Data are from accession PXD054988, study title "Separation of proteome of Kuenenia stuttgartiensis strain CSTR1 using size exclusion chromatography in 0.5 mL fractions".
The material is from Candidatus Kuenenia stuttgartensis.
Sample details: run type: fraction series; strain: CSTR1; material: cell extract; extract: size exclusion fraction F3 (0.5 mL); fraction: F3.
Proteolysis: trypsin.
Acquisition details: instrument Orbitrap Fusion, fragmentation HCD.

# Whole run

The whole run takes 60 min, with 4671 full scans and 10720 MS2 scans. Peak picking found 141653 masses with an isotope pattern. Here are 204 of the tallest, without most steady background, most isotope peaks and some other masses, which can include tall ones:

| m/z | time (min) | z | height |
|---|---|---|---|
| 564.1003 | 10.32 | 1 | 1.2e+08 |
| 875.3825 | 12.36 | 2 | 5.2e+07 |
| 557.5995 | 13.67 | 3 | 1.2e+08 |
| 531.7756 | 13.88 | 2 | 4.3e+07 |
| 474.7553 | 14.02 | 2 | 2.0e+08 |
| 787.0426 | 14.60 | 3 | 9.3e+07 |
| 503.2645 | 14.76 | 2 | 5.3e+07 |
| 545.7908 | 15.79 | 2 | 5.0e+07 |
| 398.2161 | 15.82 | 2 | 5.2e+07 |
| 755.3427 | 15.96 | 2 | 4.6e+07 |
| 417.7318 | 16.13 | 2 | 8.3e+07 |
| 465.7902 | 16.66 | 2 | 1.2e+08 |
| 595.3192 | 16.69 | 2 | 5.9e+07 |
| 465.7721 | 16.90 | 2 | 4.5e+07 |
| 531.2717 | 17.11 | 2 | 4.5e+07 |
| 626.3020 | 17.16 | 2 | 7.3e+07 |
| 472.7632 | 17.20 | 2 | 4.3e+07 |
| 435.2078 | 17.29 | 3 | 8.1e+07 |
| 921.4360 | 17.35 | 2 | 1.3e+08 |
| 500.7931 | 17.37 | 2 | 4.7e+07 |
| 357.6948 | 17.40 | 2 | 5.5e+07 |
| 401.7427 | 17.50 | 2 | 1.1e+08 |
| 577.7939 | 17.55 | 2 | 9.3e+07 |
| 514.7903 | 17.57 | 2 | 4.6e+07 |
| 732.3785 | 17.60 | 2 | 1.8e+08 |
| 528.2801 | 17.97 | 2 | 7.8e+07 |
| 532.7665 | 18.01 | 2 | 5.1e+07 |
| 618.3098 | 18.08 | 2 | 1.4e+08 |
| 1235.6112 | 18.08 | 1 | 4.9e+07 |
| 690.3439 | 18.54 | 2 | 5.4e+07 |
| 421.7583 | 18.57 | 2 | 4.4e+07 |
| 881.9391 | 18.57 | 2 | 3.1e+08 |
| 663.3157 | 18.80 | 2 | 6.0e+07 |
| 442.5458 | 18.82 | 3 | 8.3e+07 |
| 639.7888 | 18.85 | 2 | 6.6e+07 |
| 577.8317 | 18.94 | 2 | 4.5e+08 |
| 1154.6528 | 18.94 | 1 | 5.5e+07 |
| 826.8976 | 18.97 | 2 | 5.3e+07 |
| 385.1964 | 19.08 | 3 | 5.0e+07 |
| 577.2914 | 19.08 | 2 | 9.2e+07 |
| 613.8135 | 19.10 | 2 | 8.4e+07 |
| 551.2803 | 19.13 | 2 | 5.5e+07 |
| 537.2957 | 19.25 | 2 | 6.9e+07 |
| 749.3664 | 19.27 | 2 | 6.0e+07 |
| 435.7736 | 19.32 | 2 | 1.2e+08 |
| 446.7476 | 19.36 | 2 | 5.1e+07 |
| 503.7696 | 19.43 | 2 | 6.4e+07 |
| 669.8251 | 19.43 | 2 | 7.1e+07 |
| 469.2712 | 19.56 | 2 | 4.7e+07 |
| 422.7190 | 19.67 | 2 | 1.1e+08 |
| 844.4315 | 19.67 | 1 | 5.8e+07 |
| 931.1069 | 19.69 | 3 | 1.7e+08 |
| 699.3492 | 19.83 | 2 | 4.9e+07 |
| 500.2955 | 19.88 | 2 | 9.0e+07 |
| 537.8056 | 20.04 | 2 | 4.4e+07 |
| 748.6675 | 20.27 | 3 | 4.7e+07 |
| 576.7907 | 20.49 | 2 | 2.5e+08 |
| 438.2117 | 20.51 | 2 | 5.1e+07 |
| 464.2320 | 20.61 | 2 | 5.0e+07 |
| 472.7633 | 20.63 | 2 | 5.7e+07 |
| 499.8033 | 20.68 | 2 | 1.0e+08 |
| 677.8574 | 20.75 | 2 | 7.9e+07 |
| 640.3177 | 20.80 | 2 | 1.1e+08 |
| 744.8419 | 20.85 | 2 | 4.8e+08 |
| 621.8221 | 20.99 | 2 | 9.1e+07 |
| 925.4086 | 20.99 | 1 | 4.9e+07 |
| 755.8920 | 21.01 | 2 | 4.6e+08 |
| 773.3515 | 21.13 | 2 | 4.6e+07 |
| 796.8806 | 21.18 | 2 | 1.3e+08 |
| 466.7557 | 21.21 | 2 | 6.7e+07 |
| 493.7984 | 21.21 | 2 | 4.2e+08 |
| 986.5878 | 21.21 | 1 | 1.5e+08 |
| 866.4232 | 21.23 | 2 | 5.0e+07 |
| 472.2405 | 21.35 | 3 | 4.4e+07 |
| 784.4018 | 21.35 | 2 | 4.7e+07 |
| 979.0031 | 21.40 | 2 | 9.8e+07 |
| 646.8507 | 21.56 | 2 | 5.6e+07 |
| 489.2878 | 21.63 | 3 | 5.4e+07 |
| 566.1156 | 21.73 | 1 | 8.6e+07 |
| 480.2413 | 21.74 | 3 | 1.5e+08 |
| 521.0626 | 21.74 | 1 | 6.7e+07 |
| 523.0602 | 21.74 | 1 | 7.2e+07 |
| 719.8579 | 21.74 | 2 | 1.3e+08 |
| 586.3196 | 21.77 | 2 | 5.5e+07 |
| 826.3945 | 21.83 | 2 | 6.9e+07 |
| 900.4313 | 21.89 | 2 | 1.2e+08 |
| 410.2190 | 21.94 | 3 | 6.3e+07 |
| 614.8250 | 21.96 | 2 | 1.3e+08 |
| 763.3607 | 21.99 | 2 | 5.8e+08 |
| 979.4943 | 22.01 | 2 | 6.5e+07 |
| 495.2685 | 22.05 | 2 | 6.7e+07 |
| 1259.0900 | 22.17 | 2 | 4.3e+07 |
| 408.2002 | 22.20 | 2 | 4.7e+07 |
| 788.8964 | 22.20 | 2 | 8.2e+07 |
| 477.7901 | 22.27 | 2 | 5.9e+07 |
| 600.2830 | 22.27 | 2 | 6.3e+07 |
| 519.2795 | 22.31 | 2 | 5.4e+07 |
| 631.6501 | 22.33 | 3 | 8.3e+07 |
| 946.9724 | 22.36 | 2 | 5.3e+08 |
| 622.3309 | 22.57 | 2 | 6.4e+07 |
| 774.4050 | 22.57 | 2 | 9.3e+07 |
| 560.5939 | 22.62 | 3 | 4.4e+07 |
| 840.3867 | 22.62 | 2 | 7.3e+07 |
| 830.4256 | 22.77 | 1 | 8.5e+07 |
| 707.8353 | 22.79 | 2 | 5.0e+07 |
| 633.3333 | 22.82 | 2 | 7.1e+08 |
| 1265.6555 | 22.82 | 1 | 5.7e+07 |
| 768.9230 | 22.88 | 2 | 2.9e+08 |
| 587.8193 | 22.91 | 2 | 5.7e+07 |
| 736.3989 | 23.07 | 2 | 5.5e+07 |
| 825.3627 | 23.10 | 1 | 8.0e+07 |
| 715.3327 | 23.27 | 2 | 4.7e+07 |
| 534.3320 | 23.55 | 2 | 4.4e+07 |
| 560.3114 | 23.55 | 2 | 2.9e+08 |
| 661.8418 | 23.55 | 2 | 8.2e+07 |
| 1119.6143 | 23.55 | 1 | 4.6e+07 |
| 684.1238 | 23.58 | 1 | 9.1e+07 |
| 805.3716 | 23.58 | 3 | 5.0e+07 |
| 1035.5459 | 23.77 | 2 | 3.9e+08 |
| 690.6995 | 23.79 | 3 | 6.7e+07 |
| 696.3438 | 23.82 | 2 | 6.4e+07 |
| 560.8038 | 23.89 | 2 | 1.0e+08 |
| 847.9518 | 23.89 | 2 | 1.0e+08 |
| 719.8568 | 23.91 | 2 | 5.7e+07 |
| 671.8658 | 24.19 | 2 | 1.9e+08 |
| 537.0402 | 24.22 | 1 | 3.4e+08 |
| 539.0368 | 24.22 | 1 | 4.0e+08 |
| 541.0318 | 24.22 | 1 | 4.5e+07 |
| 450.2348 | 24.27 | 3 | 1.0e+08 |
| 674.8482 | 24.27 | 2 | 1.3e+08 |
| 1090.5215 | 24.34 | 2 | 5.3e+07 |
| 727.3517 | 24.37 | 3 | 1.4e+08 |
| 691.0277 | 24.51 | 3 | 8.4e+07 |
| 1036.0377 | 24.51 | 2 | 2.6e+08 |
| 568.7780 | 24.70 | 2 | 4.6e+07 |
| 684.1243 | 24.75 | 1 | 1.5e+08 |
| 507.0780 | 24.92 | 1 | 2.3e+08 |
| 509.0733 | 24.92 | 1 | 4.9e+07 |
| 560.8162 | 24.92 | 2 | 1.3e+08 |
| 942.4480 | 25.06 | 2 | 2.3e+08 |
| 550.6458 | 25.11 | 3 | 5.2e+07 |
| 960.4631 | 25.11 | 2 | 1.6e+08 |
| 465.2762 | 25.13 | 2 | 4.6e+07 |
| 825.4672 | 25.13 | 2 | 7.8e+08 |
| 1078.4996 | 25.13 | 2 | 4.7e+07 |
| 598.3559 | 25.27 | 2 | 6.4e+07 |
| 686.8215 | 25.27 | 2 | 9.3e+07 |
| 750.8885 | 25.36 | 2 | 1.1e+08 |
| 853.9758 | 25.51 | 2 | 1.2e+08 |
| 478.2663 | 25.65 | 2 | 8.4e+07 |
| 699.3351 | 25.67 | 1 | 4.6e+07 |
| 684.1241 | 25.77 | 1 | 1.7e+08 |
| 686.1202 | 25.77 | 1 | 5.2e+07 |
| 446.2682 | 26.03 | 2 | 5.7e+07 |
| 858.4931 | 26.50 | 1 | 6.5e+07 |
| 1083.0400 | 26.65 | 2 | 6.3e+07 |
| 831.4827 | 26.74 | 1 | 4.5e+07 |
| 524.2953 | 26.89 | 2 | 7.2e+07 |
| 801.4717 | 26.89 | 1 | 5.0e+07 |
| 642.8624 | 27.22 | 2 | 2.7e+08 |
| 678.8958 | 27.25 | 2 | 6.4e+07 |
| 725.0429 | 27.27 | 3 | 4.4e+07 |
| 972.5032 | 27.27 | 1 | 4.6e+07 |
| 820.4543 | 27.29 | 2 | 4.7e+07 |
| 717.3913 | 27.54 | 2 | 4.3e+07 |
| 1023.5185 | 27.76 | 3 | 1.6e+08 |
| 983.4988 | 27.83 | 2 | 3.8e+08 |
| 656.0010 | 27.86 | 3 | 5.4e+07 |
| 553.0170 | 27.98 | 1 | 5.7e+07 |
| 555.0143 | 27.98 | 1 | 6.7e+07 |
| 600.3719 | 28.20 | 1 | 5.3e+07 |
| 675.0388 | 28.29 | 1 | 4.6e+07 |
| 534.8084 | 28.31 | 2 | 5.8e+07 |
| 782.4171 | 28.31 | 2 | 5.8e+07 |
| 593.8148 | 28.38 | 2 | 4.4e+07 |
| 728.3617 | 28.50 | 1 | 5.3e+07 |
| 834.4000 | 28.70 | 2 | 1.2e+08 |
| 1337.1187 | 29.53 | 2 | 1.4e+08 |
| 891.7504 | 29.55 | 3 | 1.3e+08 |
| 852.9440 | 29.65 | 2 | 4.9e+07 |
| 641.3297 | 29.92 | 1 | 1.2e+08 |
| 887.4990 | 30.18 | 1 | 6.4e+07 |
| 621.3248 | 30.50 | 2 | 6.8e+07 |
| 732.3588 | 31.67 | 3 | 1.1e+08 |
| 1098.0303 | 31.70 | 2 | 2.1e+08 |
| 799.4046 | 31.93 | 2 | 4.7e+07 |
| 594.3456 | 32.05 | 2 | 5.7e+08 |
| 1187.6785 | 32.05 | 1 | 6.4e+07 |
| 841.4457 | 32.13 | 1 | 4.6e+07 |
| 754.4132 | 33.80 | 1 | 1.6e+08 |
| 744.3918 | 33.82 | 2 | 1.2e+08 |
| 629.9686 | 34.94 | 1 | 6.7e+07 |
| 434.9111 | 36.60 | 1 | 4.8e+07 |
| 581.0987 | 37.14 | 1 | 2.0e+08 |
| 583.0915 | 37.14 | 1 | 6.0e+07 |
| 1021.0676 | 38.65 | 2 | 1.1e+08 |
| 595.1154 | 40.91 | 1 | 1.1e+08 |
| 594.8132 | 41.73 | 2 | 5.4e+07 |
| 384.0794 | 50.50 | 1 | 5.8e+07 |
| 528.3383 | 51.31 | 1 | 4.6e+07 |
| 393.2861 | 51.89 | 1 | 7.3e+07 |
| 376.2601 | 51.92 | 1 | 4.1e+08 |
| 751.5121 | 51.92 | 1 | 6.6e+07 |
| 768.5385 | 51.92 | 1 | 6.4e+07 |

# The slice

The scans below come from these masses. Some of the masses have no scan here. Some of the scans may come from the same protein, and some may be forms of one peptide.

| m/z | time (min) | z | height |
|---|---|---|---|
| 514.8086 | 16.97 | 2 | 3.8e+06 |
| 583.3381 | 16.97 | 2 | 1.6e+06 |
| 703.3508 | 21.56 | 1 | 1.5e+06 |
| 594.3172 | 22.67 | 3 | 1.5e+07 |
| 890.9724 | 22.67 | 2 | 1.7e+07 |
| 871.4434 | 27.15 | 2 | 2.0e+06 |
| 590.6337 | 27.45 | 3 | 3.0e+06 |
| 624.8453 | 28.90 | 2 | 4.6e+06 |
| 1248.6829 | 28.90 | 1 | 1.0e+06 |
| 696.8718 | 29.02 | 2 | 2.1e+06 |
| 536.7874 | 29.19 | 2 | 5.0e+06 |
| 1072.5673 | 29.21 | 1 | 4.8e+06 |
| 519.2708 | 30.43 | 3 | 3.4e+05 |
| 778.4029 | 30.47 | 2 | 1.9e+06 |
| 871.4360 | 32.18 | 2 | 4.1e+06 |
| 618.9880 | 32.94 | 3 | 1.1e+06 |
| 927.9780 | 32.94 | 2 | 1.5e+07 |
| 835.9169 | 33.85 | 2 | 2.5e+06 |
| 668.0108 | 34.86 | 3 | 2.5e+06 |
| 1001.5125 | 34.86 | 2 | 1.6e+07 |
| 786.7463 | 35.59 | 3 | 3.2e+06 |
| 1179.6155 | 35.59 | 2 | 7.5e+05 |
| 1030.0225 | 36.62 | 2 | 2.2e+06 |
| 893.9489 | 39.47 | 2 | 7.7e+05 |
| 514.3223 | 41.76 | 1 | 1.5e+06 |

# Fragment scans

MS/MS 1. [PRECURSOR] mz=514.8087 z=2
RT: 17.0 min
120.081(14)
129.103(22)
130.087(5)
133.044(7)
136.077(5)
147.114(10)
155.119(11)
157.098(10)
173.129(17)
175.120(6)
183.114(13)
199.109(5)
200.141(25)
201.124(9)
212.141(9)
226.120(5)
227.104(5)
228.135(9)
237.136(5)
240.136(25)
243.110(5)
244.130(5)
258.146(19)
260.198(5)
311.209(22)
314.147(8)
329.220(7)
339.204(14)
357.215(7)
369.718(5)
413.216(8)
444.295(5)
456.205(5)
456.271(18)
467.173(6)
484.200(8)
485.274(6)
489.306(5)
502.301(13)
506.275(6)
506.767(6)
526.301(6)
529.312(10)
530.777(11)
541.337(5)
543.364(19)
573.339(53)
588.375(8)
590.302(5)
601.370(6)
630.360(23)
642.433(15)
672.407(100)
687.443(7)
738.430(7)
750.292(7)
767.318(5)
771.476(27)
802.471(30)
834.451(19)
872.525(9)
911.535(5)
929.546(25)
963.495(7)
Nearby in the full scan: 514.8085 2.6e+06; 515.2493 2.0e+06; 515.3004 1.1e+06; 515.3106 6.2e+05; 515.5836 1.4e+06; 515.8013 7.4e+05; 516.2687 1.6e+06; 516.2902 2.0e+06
First choice: VGTVVANQIK
Assignment confidence: 99%
Annotated peaks:
a(2)	129.103
y(1)-NH3	130.087
y(1)	147.114
b(2)	157.098
internal-TV-CO	173.129
internal-TV-H2O	183.114
internal-TV	201.124
b(3)-H2O	240.136
internal-NQ	243.110
b(3)	258.146
y(2)	260.198
internal-ANQ	314.147
a(4)	329.220
b(4)-H2O	339.204
b(4)	357.215
internal-VANQ	413.216
y(9)-H2O++	456.271
y(4)-NH3	485.274
y(4)	502.301
y(5)	573.339
y(6)	672.407
y(7)	771.476
y(8)	872.525
y(9)-H2O	911.535
y(9)	929.546

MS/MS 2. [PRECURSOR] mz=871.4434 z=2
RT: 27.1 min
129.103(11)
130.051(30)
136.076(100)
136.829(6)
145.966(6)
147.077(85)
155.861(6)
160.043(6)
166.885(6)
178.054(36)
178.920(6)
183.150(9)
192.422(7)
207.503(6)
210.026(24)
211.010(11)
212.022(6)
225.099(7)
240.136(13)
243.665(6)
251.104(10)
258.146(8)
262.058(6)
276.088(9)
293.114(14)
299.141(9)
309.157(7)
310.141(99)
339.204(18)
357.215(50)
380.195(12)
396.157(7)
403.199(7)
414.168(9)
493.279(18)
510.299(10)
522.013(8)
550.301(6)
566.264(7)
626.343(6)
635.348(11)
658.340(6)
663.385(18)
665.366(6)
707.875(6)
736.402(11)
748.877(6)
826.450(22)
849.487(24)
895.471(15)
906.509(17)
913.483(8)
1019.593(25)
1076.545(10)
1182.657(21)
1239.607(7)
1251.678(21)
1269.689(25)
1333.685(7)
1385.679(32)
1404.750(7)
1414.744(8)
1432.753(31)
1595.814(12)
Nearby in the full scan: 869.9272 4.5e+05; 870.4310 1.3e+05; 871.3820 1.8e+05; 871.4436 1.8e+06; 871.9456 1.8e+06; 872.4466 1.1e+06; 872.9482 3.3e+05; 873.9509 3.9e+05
First choice: KEVPPNALGLYSYYQ
Assignment confidence: 99%
Annotated peaks:
y(1)-NH3	130.051
imm(Y)	136.076
y(1)	147.077
b(2)-H2O	240.136
internal-YS	251.104
b(2)	258.146
y(2)-NH3	293.114
internal-PPN	309.157
y(2)	310.141
b(3)-H2O	339.204
b(3)	357.215
internal-PPNA	380.195
internal-YSY-H2O	396.157
internal-YSY	414.168
internal-PPNAL	493.279
b(10)++	510.299
internal-PPNALG	550.301
b(12)-H2O++	626.343
b(12)++	635.348
b(6)	665.366
b(13)-H2O++	707.875
b(7)	736.402
b(8)	849.487
b(9)	906.509
b(10)	1019.593
b(11)	1182.657
b(12)-H2O	1251.678
b(12)	1269.689
y(12)	1385.679
a(13)	1404.750
b(13)-H2O	1414.744
b(13)	1432.753
b(14)	1595.814

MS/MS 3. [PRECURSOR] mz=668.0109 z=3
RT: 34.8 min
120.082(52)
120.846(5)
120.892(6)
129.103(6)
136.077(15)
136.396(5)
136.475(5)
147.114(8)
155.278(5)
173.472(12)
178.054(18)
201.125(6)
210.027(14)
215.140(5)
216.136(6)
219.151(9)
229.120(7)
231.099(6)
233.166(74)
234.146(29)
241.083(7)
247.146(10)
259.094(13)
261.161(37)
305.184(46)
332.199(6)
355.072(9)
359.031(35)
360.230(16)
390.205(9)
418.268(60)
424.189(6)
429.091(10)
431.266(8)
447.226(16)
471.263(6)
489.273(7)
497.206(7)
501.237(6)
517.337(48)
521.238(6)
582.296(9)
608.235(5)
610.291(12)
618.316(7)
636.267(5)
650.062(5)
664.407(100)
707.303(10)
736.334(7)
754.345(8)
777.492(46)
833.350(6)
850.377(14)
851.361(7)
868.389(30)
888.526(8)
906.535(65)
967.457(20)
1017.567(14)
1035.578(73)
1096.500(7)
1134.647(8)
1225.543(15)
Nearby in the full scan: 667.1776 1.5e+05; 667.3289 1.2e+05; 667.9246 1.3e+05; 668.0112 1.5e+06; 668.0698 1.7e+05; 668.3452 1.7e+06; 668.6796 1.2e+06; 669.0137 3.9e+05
First choice: FIADYGSNVEEIFVLASK
Assignment confidence: 99%
Annotated peaks:
imm(F)	120.082
y(1)-H2O	129.103
imm(Y)	136.077
y(1)	147.114
y(4)-NH3++	201.125
y(2)-H2O	216.136
internal-FV-CO	219.151
internal-VE	229.120
internal-EE-CO	231.099
a(2)	233.166
y(2)	234.146
internal-EE-H2O	241.083
internal-FV	247.146
internal-EE	259.094
b(2)	261.161
y(3)	305.184
b(3)	332.199
internal-IFV	360.230
internal-EIF	390.205
y(4)	418.268
internal-FVLA	431.266
b(4)	447.226
internal-EIFV	489.273
y(5)	517.337
a(5)	582.296
b(5)	610.291
y(6)	664.407
b(7)-H2O	736.334
b(7)	754.345
y(7)	777.492
b(8)-H2O	850.377
b(8)-NH3	851.361
b(8)	868.389
y(8)-H2O	888.526
y(8)	906.535
b(9)	967.457
y(9)-H2O	1017.567
y(9)	1035.578
b(10)	1096.500
y(10)	1134.647
b(11)	1225.543

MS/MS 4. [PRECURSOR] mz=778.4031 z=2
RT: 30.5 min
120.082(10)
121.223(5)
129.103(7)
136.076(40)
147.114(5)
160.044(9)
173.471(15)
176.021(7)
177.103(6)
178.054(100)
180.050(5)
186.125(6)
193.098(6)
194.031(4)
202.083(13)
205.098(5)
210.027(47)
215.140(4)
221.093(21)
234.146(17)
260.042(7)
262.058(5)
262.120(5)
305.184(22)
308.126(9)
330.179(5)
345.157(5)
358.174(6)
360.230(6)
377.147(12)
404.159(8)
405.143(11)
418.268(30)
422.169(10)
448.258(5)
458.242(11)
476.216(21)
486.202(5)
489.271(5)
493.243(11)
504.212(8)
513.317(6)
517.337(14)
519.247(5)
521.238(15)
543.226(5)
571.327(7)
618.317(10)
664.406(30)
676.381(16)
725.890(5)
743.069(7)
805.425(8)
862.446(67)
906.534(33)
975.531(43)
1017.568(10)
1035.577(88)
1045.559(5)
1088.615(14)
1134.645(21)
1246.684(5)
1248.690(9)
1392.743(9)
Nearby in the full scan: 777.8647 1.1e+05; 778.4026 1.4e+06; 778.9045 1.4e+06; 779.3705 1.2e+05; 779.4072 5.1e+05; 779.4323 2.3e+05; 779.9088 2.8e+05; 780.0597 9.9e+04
Relative to scan 3, the neutral mass is about 446.22 Da lighter. Shared peaks include that scan's y(2), y(3), y(4), y(5), y(6), y(8), y(9) and y(10). Moved by the same mass: that scan's b(7) to 308.126 (b(3) here), b(8) to 422.169 (b(4) here), b(9) to 521.238 (b(5) here).
First choice: YGSNVEEIFVLASK
Assignment confidence: 99%
Annotated peaks:
imm(F)	120.082
y(1)-H2O	129.103
imm(Y)	136.076
y(1)	147.114
a(2)	193.098
internal-SN	202.083
b(2)	221.093
y(2)	234.146
y(3)	305.184
b(3)	308.126
internal-GSNV	358.174
internal-IFV	360.230
b(4)-H2O	404.159
b(4)-NH3	405.143
y(4)	418.268
b(4)	422.169
internal-EIFV	489.271
a(5)	493.243
b(5)-NH3	504.212
y(5)	517.337
internal-EEIF	519.247
b(5)	521.238
y(6)	664.406
y(8)	906.534
y(9)-H2O	1017.568
y(9)	1035.577
y(10)	1134.645
y(11)	1248.690
y(13)	1392.743

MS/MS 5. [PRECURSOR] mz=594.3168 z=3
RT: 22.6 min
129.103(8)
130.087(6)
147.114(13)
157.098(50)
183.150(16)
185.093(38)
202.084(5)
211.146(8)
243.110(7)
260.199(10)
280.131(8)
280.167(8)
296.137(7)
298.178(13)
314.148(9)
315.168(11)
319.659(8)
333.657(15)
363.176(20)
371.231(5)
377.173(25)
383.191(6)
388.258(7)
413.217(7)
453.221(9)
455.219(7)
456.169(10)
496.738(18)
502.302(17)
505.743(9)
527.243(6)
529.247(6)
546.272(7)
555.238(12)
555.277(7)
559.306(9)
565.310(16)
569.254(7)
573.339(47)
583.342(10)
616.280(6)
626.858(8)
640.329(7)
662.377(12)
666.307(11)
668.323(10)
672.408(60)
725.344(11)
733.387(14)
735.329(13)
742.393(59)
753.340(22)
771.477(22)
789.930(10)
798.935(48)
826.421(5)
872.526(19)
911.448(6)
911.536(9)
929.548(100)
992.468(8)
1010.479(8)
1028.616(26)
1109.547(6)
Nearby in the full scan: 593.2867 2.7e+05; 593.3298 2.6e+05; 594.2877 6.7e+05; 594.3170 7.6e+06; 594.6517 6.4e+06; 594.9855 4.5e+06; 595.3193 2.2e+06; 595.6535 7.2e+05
Against scan 1, this peptide measures about 752.33 Da heavier. Shared peaks include scan 1's y(1), y(2), y(4), y(5), y(6), y(7), y(8) and y(9). Moved by the same mass: that scan's b(3) to 1010.479 (b(10) here), b(4) to 1109.547 (b(11) here).
First choice: SPLC[+57.0215]ASHVGTVVANQIK
Assignment confidence: 99%
Annotated peaks:
y(1)-H2O	129.103
y(1)-NH3	130.087
y(1)	147.114
a(2)	157.098
internal-PL-CO	183.150
b(2)	185.093
internal-PL	211.146
internal-NQ	243.110
y(2)	260.199
b(3)-H2O	280.167
internal-ASH	296.137
b(3)	298.178
internal-ANQ	314.148
y(3)-NH3	371.231
b(7)++	377.173
y(3)	388.258
internal-VANQ	413.217
b(9)++	455.219
internal-C[+57.0215]ASH	456.169
b(10)-H2O++	496.738
y(4)	502.302
b(10)++	505.743
b(5)	529.247
b(11)-H2O++	546.272
b(11)++	555.277
y(16)+++	565.310
y(5)	573.339
y(11)++	583.342
b(6)	616.280
y(12)++	626.858
b(13)++	640.329
y(13)++	662.377
internal-PLC[+57.0215]ASH	666.307
y(6)	672.408
a(7)	725.344
y(14)-H2O++	733.387
b(7)-H2O	735.329
y(14)++	742.393
b(7)	753.340
y(7)	771.477
y(15)-H2O++	789.930
y(15)++	798.935
y(8)	872.526
y(9)-H2O	911.536
y(9)	929.548
b(10)-H2O	992.468
b(10)	1010.479
y(10)	1028.616
b(11)	1109.547

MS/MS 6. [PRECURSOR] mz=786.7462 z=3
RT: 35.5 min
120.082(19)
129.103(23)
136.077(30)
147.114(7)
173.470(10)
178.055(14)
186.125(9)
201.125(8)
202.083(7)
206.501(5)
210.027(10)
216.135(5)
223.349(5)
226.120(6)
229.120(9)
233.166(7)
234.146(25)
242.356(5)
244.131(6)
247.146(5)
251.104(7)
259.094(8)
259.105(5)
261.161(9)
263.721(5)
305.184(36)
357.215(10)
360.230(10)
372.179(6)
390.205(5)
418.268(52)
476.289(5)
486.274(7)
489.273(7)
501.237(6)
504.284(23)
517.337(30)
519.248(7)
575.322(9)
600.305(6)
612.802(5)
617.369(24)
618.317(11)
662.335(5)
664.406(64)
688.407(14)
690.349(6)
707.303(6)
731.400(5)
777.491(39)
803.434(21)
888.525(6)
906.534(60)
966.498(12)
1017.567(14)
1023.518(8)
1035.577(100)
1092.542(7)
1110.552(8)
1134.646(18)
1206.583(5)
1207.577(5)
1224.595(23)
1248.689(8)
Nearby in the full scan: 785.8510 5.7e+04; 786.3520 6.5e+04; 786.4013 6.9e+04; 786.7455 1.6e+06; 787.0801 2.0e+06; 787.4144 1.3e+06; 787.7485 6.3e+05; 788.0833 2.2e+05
Compared with scan 3, this peptide measures about 356.21 Da heavier. The peaks in common include scan 3's y(3), y(4), y(5), y(6), y(7), y(8), y(9) and y(10). Shifted by that mass: that scan's b(2) to 617.369 (b(5) here), b(3) to 688.407 (b(6) here), b(4) to 803.434 (b(7) here), b(5) to 966.498 (b(8) here), b(7) to 1110.552 (b(10) here).
First choice: IDKFIADYGSNVEEIFVLASK
Assignment confidence: 99%
Annotated peaks:
imm(F)	120.082
y(1)-H2O	129.103
imm(Y)	136.077
y(1)	147.114
a(2)	201.125
internal-SN	202.083
y(2)-H2O	216.135
b(2)	229.120
internal-FI-CO	233.166
y(2)	234.146
b(4)-NH3++	244.131
internal-FV	247.146
internal-EE	259.094
internal-GSN	259.105
internal-FI	261.161
y(3)	305.184
b(3)	357.215
internal-IFV	360.230
internal-EEI	372.179
internal-EIF	390.205
y(4)	418.268
a(4)	476.289
b(4)-H2O	486.274
internal-EIFV	489.273
b(4)	504.284
y(5)	517.337
internal-EEIF	519.248
b(11)++	612.802
b(5)	617.369
b(12)++	662.335
y(6)	664.406
b(6)	688.407
y(7)	777.491
b(7)	803.434
y(8)-H2O	888.525
y(8)	906.534
b(8)	966.498
y(9)-H2O	1017.567
b(9)	1023.518
y(9)	1035.577
b(10)-H2O	1092.542
b(10)	1110.552
y(10)	1134.646
b(11)-H2O	1206.583
b(11)-NH3	1207.577
b(11)	1224.595
y(11)	1248.689

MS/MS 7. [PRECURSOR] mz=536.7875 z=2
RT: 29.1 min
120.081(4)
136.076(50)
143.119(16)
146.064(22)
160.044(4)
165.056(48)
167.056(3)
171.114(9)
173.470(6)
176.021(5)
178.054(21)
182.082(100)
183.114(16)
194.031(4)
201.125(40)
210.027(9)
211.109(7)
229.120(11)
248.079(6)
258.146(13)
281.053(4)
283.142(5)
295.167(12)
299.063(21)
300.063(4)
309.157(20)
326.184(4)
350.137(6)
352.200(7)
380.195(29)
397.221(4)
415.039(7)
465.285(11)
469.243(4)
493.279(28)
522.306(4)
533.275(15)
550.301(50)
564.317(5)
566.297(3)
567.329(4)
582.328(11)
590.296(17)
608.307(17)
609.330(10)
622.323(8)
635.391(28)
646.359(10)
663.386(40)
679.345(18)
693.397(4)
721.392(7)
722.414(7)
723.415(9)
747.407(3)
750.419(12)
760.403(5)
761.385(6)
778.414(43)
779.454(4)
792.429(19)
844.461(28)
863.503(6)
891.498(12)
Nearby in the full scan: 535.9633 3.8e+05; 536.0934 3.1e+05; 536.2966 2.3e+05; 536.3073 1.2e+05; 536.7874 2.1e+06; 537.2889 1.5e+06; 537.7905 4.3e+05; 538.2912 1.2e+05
First choice: EVPPNALGLY
Assignment confidence: 99%
Annotated peaks:
imm(Y)	136.076
y(1)	182.082
a(2)	201.125
b(2)-H2O	211.109
b(2)	229.120
internal-PNA	283.142
y(2)	295.167
internal-PPN	309.157
internal-PPNA	380.195
internal-PPNAL	493.279
internal-PPNALG	550.301
b(6)-H2O	590.296
b(6)	608.307
a(7)	693.397
b(7)	721.392
y(7)	747.407
a(8)	750.419
b(8)-H2O	760.403
b(8)-NH3	761.385
b(8)	778.414
y(8)	844.461
a(9)	863.503
b(9)	891.498

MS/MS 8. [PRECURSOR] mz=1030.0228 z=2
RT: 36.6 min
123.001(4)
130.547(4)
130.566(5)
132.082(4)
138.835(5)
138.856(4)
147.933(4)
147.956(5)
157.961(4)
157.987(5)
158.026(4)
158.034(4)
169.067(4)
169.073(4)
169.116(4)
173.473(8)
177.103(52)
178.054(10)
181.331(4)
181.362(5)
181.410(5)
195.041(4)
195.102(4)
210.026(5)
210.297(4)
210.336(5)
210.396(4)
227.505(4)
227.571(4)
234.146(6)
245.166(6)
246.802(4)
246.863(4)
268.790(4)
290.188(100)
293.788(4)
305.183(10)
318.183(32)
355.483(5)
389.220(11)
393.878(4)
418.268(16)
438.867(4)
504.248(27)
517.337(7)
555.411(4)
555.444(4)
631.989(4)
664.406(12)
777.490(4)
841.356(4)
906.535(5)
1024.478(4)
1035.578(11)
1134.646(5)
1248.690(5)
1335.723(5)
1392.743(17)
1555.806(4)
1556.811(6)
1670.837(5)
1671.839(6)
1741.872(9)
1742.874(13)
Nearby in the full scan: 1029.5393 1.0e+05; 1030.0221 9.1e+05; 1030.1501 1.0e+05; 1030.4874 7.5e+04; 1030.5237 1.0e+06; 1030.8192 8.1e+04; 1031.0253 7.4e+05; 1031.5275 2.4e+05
Against scan 3, the neutral mass is about 57.02 Da heavier. The peaks in common include that scan's y(3), y(4), y(5), y(6), y(7), y(8), y(9) and y(10). Moved by the same mass: scan 3's b(2) to 318.183, b(3) to 389.220, b(4) to 504.248, b(9) to 1024.478.
First choice: [+57.0215]-FIADYGSNVEEIFVLASK
Assignment confidence: 70%
Annotated peaks:
a(1)	177.103
y(2)	234.146
a(2)	290.188
y(3)	305.183
b(2)	318.183
b(3)	389.220
y(4)	418.268
b(4)	504.248
y(5)	517.337
y(6)	664.406
y(7)	777.490
y(8)	906.535
b(9)	1024.478
y(9)	1035.578
y(10)	1134.646
y(11)	1248.690
y(12)	1335.723
y(13)	1392.743
y(14)	1555.806
y(14) isotope	1556.811
y(15)	1670.837
y(15) isotope	1671.839
y(16)	1741.872
y(16) isotope	1742.874

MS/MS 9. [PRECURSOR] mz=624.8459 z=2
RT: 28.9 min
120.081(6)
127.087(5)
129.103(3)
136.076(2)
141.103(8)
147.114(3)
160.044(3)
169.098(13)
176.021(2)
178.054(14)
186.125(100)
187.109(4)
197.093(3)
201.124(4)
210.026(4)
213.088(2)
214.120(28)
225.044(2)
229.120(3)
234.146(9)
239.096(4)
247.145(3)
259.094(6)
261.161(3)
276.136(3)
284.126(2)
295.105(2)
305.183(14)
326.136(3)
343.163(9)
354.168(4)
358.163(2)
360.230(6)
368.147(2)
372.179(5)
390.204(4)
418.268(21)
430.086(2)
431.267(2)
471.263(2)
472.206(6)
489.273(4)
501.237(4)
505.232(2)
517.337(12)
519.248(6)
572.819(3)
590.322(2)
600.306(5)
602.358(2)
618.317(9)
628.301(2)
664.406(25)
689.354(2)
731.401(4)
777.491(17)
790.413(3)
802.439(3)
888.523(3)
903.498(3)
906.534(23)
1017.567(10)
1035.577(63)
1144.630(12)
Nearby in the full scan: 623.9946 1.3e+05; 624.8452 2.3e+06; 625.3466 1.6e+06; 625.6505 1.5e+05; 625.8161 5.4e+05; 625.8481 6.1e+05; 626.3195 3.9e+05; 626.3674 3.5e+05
Relative to scan 4, the neutral mass is about 307.11 Da lighter. Shared peaks include that scan's y(1), y(2), y(3), y(4), y(5), y(6), y(8) and y(9). Shifted by that mass: scan 4's b(5) to 214.120 (b(2) here).
First choice: NVEEIFVLASK
Assignment confidence: 99%
Annotated peaks:
imm(F)	120.081
y(1)-H2O	129.103
y(1)	147.114
a(2)	186.125
b(2)-NH3	197.093
internal-VE-CO	201.124
b(2)	214.120
internal-VE	229.120
y(2)	234.146
internal-FV	247.145
internal-EE	259.094
internal-IF	261.161
y(3)	305.183
b(3)-NH3	326.136
b(3)	343.163
internal-EEI-H2O	354.168
internal-VEE	358.163
internal-IFV	360.230
internal-EEI	372.179
internal-EIF	390.204
y(4)	418.268
internal-FVLA	431.267
b(4)	472.206
internal-EIFV	489.273
y(5)	517.337
internal-EEIF	519.248
y(6)	664.406
y(7)	777.491
y(8)-H2O	888.523
y(8)	906.534
y(9)-H2O	1017.567
y(9)	1035.577

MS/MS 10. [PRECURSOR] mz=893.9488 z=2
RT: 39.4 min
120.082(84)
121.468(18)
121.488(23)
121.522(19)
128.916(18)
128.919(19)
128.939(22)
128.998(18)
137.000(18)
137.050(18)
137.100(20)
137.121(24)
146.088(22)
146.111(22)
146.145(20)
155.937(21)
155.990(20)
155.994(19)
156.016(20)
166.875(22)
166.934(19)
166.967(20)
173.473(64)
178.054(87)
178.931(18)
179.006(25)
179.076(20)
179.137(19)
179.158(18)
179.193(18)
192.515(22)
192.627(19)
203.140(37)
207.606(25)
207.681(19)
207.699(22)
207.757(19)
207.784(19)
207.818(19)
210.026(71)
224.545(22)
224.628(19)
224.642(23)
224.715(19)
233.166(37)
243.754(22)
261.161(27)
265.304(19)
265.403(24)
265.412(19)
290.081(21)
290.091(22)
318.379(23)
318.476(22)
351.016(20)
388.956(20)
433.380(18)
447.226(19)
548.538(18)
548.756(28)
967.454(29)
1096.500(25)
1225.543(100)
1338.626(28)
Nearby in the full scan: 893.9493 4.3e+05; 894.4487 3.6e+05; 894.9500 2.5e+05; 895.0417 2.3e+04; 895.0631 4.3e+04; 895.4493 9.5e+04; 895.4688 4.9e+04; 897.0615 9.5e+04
Relative to scan 3, the neutral mass is about 215.13 Da lighter. Shared peaks include that scan's b(2), b(4), b(9), b(10) and b(11). Shifted by that mass: scan 3's y(4) to 203.140 (y(2) here).
First choice: FIADYGSNVEEIFVLA
Assignment confidence: 90%
Annotated peaks:
imm(F)	120.082
y(2)	203.140
a(2)	233.166
b(2)	261.161
b(4)	447.226
b(9)	967.454
b(10)	1096.500
b(11)	1225.543
b(12)	1338.626

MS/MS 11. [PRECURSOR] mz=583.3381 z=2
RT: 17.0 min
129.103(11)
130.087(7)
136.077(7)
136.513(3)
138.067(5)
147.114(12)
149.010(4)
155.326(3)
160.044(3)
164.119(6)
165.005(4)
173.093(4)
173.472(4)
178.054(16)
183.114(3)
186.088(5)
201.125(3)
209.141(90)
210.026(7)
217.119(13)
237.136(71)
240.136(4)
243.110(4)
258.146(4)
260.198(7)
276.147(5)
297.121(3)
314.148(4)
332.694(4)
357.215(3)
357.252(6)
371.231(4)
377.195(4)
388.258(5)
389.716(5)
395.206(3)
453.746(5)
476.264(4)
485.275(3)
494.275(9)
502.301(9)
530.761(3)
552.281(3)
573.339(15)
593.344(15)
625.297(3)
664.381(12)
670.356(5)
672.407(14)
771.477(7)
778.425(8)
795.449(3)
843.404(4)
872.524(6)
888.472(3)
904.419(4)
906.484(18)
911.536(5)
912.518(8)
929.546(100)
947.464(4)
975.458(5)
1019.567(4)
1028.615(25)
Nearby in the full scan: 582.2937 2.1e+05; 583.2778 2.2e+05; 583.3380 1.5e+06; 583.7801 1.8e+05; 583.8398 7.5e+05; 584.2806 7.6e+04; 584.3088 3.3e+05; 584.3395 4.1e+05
Compared with scan 1, this peptide measures about 137.06 Da heavier. The two peak together, so the shorter may have broken off the longer in the ion source. Shared peaks include scan 1's y(1), y(2), y(4), y(5), y(6), y(7), y(8) and y(9). Moved by the same mass: that scan's b(3) to 395.206 (b(4) here), b(4) to 494.275 (b(5) here).
First choice: HVGTVVANQIK
Assignment confidence: 99%
Annotated peaks:
y(1)-H2O	129.103
y(1)-NH3	130.087
y(1)	147.114
internal-TV-H2O	183.114
internal-AN	186.088
internal-TV	201.125
a(2)	209.141
b(2)	237.136
internal-VGT-H2O	240.136
internal-NQ	243.110
internal-VGT	258.146
y(2)	260.198
b(3)-H2O	276.147
internal-ANQ	314.148
b(7)++	332.694
internal-VGTV	357.215
y(3)-NH3	371.231
b(4)-H2O	377.195
y(3)	388.258
b(8)++	389.716
b(4)	395.206
b(9)++	453.746
b(5)-H2O	476.264
y(4)-NH3	485.275
b(5)	494.275
y(4)	502.301
y(5)	573.339
b(6)	593.344
b(7)	664.381
y(6)	672.407
y(7)	771.477
b(8)	778.425
y(8)	872.524
b(9)-H2O	888.472
b(9)	906.484
y(9)-H2O	911.536
y(9)-NH3	912.518
y(9)	929.546
b(10)	1019.567
y(10)	1028.615

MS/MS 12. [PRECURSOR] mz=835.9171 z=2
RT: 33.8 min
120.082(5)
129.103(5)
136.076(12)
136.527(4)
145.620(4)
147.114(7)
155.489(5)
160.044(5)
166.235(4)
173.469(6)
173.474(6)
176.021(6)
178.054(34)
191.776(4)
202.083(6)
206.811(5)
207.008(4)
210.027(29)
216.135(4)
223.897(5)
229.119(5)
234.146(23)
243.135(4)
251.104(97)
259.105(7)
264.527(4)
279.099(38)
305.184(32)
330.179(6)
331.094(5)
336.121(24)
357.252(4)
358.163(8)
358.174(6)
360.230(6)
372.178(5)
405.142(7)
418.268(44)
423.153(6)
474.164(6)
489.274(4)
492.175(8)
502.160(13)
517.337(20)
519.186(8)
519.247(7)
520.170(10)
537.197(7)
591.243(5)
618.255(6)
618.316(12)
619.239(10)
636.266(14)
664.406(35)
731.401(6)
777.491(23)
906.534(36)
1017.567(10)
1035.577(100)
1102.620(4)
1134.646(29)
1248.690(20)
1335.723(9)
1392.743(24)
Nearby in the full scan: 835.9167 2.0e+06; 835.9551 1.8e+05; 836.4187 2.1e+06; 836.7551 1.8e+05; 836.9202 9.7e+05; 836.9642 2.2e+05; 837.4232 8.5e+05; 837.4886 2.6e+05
Relative to scan 4, this peptide measures about 115.03 Da heavier. Recurring here: scan 4's y(4), y(5), y(6), y(8), y(9), y(10), y(11) and y(13). Moved by the same mass: that scan's b(2) to 336.121 (b(3) here), b(3) to 423.153 (b(4) here), b(4) to 537.197 (b(5) here), b(5) to 636.266 (b(6) here).
First choice: DYGSNVEEIFVLASK
Assignment confidence: 99%
Annotated peaks:
imm(F)	120.082
y(1)-H2O	129.103
imm(Y)	136.076
y(1)	147.114
internal-SN	202.083
y(2)-H2O	216.135
internal-VE	229.119
y(2)	234.146
internal-EI	243.135
a(2)	251.104
internal-GSN	259.105
b(2)	279.099
y(3)	305.184
b(3)	336.121
internal-VEE	358.163
internal-GSNV	358.174
internal-IFV	360.230
internal-EEI	372.178
b(4)-H2O	405.142
y(4)	418.268
b(4)	423.153
internal-EIFV	489.274
y(5)	517.337
b(5)-H2O	519.186
internal-EEIF	519.247
b(5)-NH3	520.170
b(5)	537.197
b(6)-H2O	618.255
b(6)-NH3	619.239
b(6)	636.266
y(6)	664.406
y(7)	777.491
y(8)	906.534
y(9)-H2O	1017.567
y(9)	1035.577
y(10)	1134.646
y(11)	1248.690
y(12)	1335.723
y(13)	1392.743

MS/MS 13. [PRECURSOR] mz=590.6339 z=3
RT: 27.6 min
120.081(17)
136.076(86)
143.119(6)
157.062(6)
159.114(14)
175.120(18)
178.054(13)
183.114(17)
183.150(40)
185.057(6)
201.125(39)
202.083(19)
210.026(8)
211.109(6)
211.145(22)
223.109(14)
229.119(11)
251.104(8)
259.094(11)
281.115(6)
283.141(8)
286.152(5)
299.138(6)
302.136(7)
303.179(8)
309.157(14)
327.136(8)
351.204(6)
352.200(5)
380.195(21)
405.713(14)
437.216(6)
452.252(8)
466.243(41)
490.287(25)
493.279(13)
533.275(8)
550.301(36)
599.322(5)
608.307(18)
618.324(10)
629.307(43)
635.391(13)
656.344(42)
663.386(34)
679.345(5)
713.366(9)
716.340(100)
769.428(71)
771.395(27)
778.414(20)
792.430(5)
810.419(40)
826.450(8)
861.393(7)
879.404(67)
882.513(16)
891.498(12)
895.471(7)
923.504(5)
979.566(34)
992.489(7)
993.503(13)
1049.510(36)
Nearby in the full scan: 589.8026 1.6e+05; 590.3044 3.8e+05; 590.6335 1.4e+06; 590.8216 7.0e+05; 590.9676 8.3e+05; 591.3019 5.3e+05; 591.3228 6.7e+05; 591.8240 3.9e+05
Compared with scan 7, the neutral mass is about 697.32 Da heavier. Recurring here: scan 7's b(2), b(6), b(8) and b(9). Moved by the same mass: scan 7's y(1) to 879.404 (y(6) here), y(2) to 992.489 (y(7) here).
First choice: EVPPNALGLYSYYQR
Assignment confidence: 99%
Annotated peaks:
imm(Y)	136.076
y(1)	175.120
a(2)	201.125
b(2)-H2O	211.109
internal-YS-CO	223.109
b(2)	229.119
internal-YS	251.104
internal-PNA	283.141
y(2)-NH3	286.152
internal-YY-CO	299.138
y(2)	303.179
internal-PPN	309.157
internal-YY	327.136
internal-PPNA	380.195
y(3)	466.243
internal-PPNAL	493.279
internal-PPNALG	550.301
b(6)	608.307
y(4)	629.307
y(5)	716.340
y(13)++	771.395
b(8)	778.414
y(6)-H2O	861.393
y(6)	879.404
b(9)	891.498
y(7)	992.489
y(8)	1049.510

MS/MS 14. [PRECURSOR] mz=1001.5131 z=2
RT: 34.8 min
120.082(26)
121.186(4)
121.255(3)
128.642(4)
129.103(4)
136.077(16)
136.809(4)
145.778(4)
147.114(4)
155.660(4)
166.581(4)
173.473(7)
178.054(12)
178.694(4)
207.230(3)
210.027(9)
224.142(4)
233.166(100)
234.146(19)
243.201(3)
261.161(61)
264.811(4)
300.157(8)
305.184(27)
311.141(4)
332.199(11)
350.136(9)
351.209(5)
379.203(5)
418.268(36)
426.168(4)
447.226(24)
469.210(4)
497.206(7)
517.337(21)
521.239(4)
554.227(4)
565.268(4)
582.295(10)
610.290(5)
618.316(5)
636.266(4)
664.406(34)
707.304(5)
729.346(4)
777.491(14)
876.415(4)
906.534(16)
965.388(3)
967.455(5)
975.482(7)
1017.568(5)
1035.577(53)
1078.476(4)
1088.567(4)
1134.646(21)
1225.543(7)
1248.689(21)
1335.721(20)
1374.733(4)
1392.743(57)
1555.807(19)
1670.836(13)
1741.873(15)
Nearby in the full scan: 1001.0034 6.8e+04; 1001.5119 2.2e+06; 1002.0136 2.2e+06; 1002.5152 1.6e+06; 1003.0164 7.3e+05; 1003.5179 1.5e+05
Same neutral mass as scan 3, at another charge and at about the same time. The peaks in common include that scan's y(3), y(4), y(5), y(6), y(7), y(8), y(9) and y(10).
First choice: FIADYGSNVEEIFVLASK
Assignment confidence: 99%
Annotated peaks:
imm(F)	120.082
y(1)-H2O	129.103
imm(Y)	136.077
y(1)	147.114
a(2)	233.166
y(2)	234.146
b(2)	261.161
internal-IAD	300.157
y(3)	305.184
b(3)	332.199
internal-ADY	350.136
y(4)	418.268
b(4)	447.226
y(5)	517.337
a(5)	582.295
b(5)	610.290
y(6)	664.406
y(7)	777.491
y(8)	906.534
b(9)	967.455
y(9)-H2O	1017.568
y(9)	1035.577
y(10)	1134.646
b(11)	1225.543
y(11)	1248.689
y(12)	1335.721
y(13)-H2O	1374.733
y(13)	1392.743
y(14)	1555.807
y(15)	1670.836
y(16)	1741.873

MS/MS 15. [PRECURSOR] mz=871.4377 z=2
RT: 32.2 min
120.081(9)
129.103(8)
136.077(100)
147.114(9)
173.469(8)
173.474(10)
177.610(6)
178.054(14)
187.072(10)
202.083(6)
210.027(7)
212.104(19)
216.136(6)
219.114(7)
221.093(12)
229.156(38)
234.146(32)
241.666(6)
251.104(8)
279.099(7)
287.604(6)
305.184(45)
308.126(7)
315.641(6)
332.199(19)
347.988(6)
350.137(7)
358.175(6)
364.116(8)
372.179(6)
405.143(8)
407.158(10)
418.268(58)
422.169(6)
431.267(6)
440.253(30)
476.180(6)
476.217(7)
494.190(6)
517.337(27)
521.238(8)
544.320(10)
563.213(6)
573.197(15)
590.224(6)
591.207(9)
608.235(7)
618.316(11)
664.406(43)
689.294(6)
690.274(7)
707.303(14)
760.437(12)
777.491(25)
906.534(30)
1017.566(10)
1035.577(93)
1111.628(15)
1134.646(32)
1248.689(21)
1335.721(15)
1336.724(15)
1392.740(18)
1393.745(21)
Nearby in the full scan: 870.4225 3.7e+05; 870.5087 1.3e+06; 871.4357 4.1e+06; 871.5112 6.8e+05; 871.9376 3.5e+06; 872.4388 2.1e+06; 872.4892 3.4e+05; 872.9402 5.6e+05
Compared with scan 12, the neutral mass is about 71.04 Da heavier. Recurring here: that scan's y(6), y(7), y(8), y(9), y(10), y(11), y(12) and y(13). Shifted by that mass: scan 12's b(2) to 350.137 (b(3) here), b(3) to 407.158 (b(4) here), b(4) to 494.190 (b(5) here), b(5) to 608.235 (b(6) here), b(6) to 707.303 (b(7) here).
First choice: ADYGSNVEEIFVLASK
Assignment confidence: 99%
Annotated peaks:
imm(F)	120.081
y(1)-H2O	129.103
imm(Y)	136.077
y(1)	147.114
b(2)	187.072
internal-SN	202.083
y(2)-H2O	216.136
internal-YG	221.093
y(2)	234.146
internal-DY-CO	251.104
internal-DY	279.099
y(3)	305.184
internal-YGS	308.126
b(3)	350.137
internal-GSNV	358.175
internal-EEI	372.179
b(4)	407.158
y(4)	418.268
internal-YGSN	422.169
internal-FVLA	431.267
b(5)-H2O	476.180
b(5)	494.190
y(5)	517.337
b(6)-H2O	590.224
b(6)-NH3	591.207
b(6)	608.235
y(6)	664.406
b(7)-H2O	689.294
b(7)-NH3	690.274
b(7)	707.303
y(7)	777.491
y(8)	906.534
y(9)-H2O	1017.566
y(9)	1035.577
y(10)	1134.646
y(11)	1248.689
y(12)	1335.721
y(12) isotope	1336.724
y(13)	1392.740
y(13) isotope	1393.745

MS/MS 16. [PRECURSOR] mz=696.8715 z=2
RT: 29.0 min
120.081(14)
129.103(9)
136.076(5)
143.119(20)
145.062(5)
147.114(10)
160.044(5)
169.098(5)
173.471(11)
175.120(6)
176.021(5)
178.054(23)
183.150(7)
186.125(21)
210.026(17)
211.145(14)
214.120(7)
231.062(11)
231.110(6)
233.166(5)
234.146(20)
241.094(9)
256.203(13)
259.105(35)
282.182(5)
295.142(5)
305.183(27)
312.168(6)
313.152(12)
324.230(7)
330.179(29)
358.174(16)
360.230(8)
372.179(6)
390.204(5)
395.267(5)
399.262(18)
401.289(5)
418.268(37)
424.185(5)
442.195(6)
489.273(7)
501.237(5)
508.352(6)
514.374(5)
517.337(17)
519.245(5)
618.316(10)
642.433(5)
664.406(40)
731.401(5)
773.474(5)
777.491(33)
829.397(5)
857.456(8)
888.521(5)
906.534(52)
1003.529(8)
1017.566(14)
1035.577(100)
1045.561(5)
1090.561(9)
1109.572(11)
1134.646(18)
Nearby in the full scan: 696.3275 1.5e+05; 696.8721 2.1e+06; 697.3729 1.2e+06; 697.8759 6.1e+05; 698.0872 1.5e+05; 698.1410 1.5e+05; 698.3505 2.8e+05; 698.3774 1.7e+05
Relative to scan 9, the neutral mass is about 144.05 Da heavier. Recurring here: scan 9's y(2), y(3), y(4), y(5), y(6), y(7), y(8) and y(9). Shifted by that mass: that scan's b(2) to 358.174 (b(4) here).
First choice: GSNVEEIFVLASK
Assignment confidence: 99%
Annotated peaks:
imm(F)	120.081
y(1)-H2O	129.103
b(2)	145.062
y(1)	147.114
internal-NV-CO	186.125
internal-NV	214.120
a(3)	231.110
y(2)	234.146
b(3)-H2O	241.094
b(3)	259.105
y(3)	305.183
a(4)	330.179
b(4)	358.174
internal-IFV	360.230
internal-EEI	372.179
internal-EIF	390.204
y(4)	418.268
internal-EIFV	489.273
y(5)	517.337
internal-EEIF	519.245
y(6)	664.406
y(7)	777.491
y(8)-H2O	888.521
y(8)	906.534
y(9)-H2O	1017.566
y(9)	1035.577
y(10)	1134.646

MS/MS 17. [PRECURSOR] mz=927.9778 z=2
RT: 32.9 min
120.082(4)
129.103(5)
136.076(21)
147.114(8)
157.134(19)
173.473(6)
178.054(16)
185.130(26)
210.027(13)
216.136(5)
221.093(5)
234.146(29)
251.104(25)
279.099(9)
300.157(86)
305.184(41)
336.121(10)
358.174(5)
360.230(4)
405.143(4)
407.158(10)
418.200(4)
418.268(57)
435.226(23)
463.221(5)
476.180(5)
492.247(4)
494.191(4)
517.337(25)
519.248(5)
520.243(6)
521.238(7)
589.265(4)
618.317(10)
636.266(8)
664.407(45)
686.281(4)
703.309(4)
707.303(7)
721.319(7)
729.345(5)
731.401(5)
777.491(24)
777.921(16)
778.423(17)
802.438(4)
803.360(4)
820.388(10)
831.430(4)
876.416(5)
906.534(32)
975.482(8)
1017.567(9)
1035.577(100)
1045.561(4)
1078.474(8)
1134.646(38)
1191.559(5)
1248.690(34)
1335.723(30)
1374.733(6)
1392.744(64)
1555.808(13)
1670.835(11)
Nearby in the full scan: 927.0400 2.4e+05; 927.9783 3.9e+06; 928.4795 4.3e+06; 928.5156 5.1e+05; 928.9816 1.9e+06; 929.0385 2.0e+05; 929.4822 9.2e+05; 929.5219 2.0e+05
Against scan 15, the neutral mass is about 113.08 Da heavier. Recurring here: that scan's y(6), y(7), y(8), y(9), y(10), y(11), y(12) and y(13). Moved by the same mass: that scan's b(2) to 300.157 (b(3) here), b(3) to 463.221 (b(4) here), b(4) to 520.243 (b(5) here), b(6) to 721.319 (b(7) here), b(7) to 820.388 (b(8) here).
First choice: IADYGSNVEEIFVLASK
Assignment confidence: 99%
Annotated peaks:
imm(F)	120.082
y(1)-H2O	129.103
imm(Y)	136.076
y(1)	147.114
a(2)	157.134
b(2)	185.130
y(2)-H2O	216.136
internal-YG	221.093
y(2)	234.146
internal-DY-CO	251.104
internal-DY	279.099
b(3)	300.157
y(3)	305.184
internal-DYG	336.121
internal-GSNV	358.174
internal-IFV	360.230
internal-ADYG	407.158
y(4)	418.268
a(4)	435.226
b(4)	463.221
a(5)	492.247
y(5)	517.337
internal-EEIF	519.248
b(5)	520.243
b(6)-H2O	589.265
y(6)	664.407
b(7)-H2O	703.309
b(7)	721.319
y(7)	777.491
b(8)-NH3	803.360
b(8)	820.388
y(8)	906.534
y(9)-H2O	1017.567
y(9)	1035.577
b(10)	1078.474
y(10)	1134.646
b(11)	1191.559
y(11)	1248.690
y(12)	1335.723
y(13)-H2O	1374.733
y(13)	1392.744
y(14)	1555.808
y(15)	1670.835

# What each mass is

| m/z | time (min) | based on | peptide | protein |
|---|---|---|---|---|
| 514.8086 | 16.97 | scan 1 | VGTVVANQIK | Glutamate synthase (NADPH) large chain (Q1Q3W5) |
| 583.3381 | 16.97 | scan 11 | HVGTVVANQIK | Glutamate synthase (NADPH) large chain (Q1Q3W5) |
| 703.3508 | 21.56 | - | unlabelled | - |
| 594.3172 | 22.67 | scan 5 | SPLC[+57.0215]ASHVGTVVANQIK | Glutamate synthase (NADPH) large chain (Q1Q3W5) |
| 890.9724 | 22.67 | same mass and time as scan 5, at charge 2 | SPLC[+57.0215]ASHVGTVVANQIK | Glutamate synthase (NADPH) large chain (Q1Q3W5) |
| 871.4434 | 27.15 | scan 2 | KEVPPNALGLYSYYQ | Glutamate synthase (NADPH) large chain (Q1Q3W5) |
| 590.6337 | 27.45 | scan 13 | EVPPNALGLYSYYQR | Glutamate synthase (NADPH) large chain (Q1Q3W5) |
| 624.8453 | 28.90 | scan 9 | NVEEIFVLASK | Glutamate synthase (NADPH) large chain (Q1Q3W5) |
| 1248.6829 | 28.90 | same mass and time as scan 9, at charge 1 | NVEEIFVLASK | Glutamate synthase (NADPH) large chain (Q1Q3W5) |
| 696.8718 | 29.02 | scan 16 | GSNVEEIFVLASK | Glutamate synthase (NADPH) large chain (Q1Q3W5) |
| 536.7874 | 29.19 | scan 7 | EVPPNALGLY | Glutamate synthase (NADPH) large chain (Q1Q3W5) |
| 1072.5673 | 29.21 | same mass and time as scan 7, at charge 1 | EVPPNALGLY | Glutamate synthase (NADPH) large chain (Q1Q3W5) |
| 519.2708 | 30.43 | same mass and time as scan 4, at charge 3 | YGSNVEEIFVLASK | Glutamate synthase (NADPH) large chain (Q1Q3W5) |
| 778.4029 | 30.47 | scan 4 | YGSNVEEIFVLASK | Glutamate synthase (NADPH) large chain (Q1Q3W5) |
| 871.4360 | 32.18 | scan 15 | ADYGSNVEEIFVLASK | Glutamate synthase (NADPH) large chain (Q1Q3W5) |
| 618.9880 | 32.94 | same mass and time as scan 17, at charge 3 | IADYGSNVEEIFVLASK | Glutamate synthase (NADPH) large chain (Q1Q3W5) |
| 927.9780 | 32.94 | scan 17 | IADYGSNVEEIFVLASK | Glutamate synthase (NADPH) large chain (Q1Q3W5) |
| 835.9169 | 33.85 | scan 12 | DYGSNVEEIFVLASK | Glutamate synthase (NADPH) large chain (Q1Q3W5) |
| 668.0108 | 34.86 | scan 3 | FIADYGSNVEEIFVLASK | Glutamate synthase (NADPH) large chain (Q1Q3W5) |
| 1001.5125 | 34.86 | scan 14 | FIADYGSNVEEIFVLASK | Glutamate synthase (NADPH) large chain (Q1Q3W5) |
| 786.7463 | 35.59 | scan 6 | IDKFIADYGSNVEEIFVLASK | Glutamate synthase (NADPH) large chain (Q1Q3W5) |
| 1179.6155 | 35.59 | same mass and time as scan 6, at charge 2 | IDKFIADYGSNVEEIFVLASK | Glutamate synthase (NADPH) large chain (Q1Q3W5) |
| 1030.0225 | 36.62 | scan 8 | [+57.0215]-FIADYGSNVEEIFVLASK (uncertain) | Glutamate synthase (NADPH) large chain (Q1Q3W5), if the peptide is right |
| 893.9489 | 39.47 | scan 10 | FIADYGSNVEEIFVLA | Glutamate synthase (NADPH) large chain (Q1Q3W5) |
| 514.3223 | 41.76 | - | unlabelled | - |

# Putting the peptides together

- Scans 1, 2, 3, 4, 5, 6, 7, 9, 10, 11, 12, 13, 14, 15, 16 and 17: 15 peptides of Glutamate synthase (NADPH) large chain (KsCSTR_24380, Q1Q3W5, Kuenenia stuttgartiensis). These scans cover residues 405-421, 425-445 and 455-470 of its 579 residues. Scan 8 may belong here too.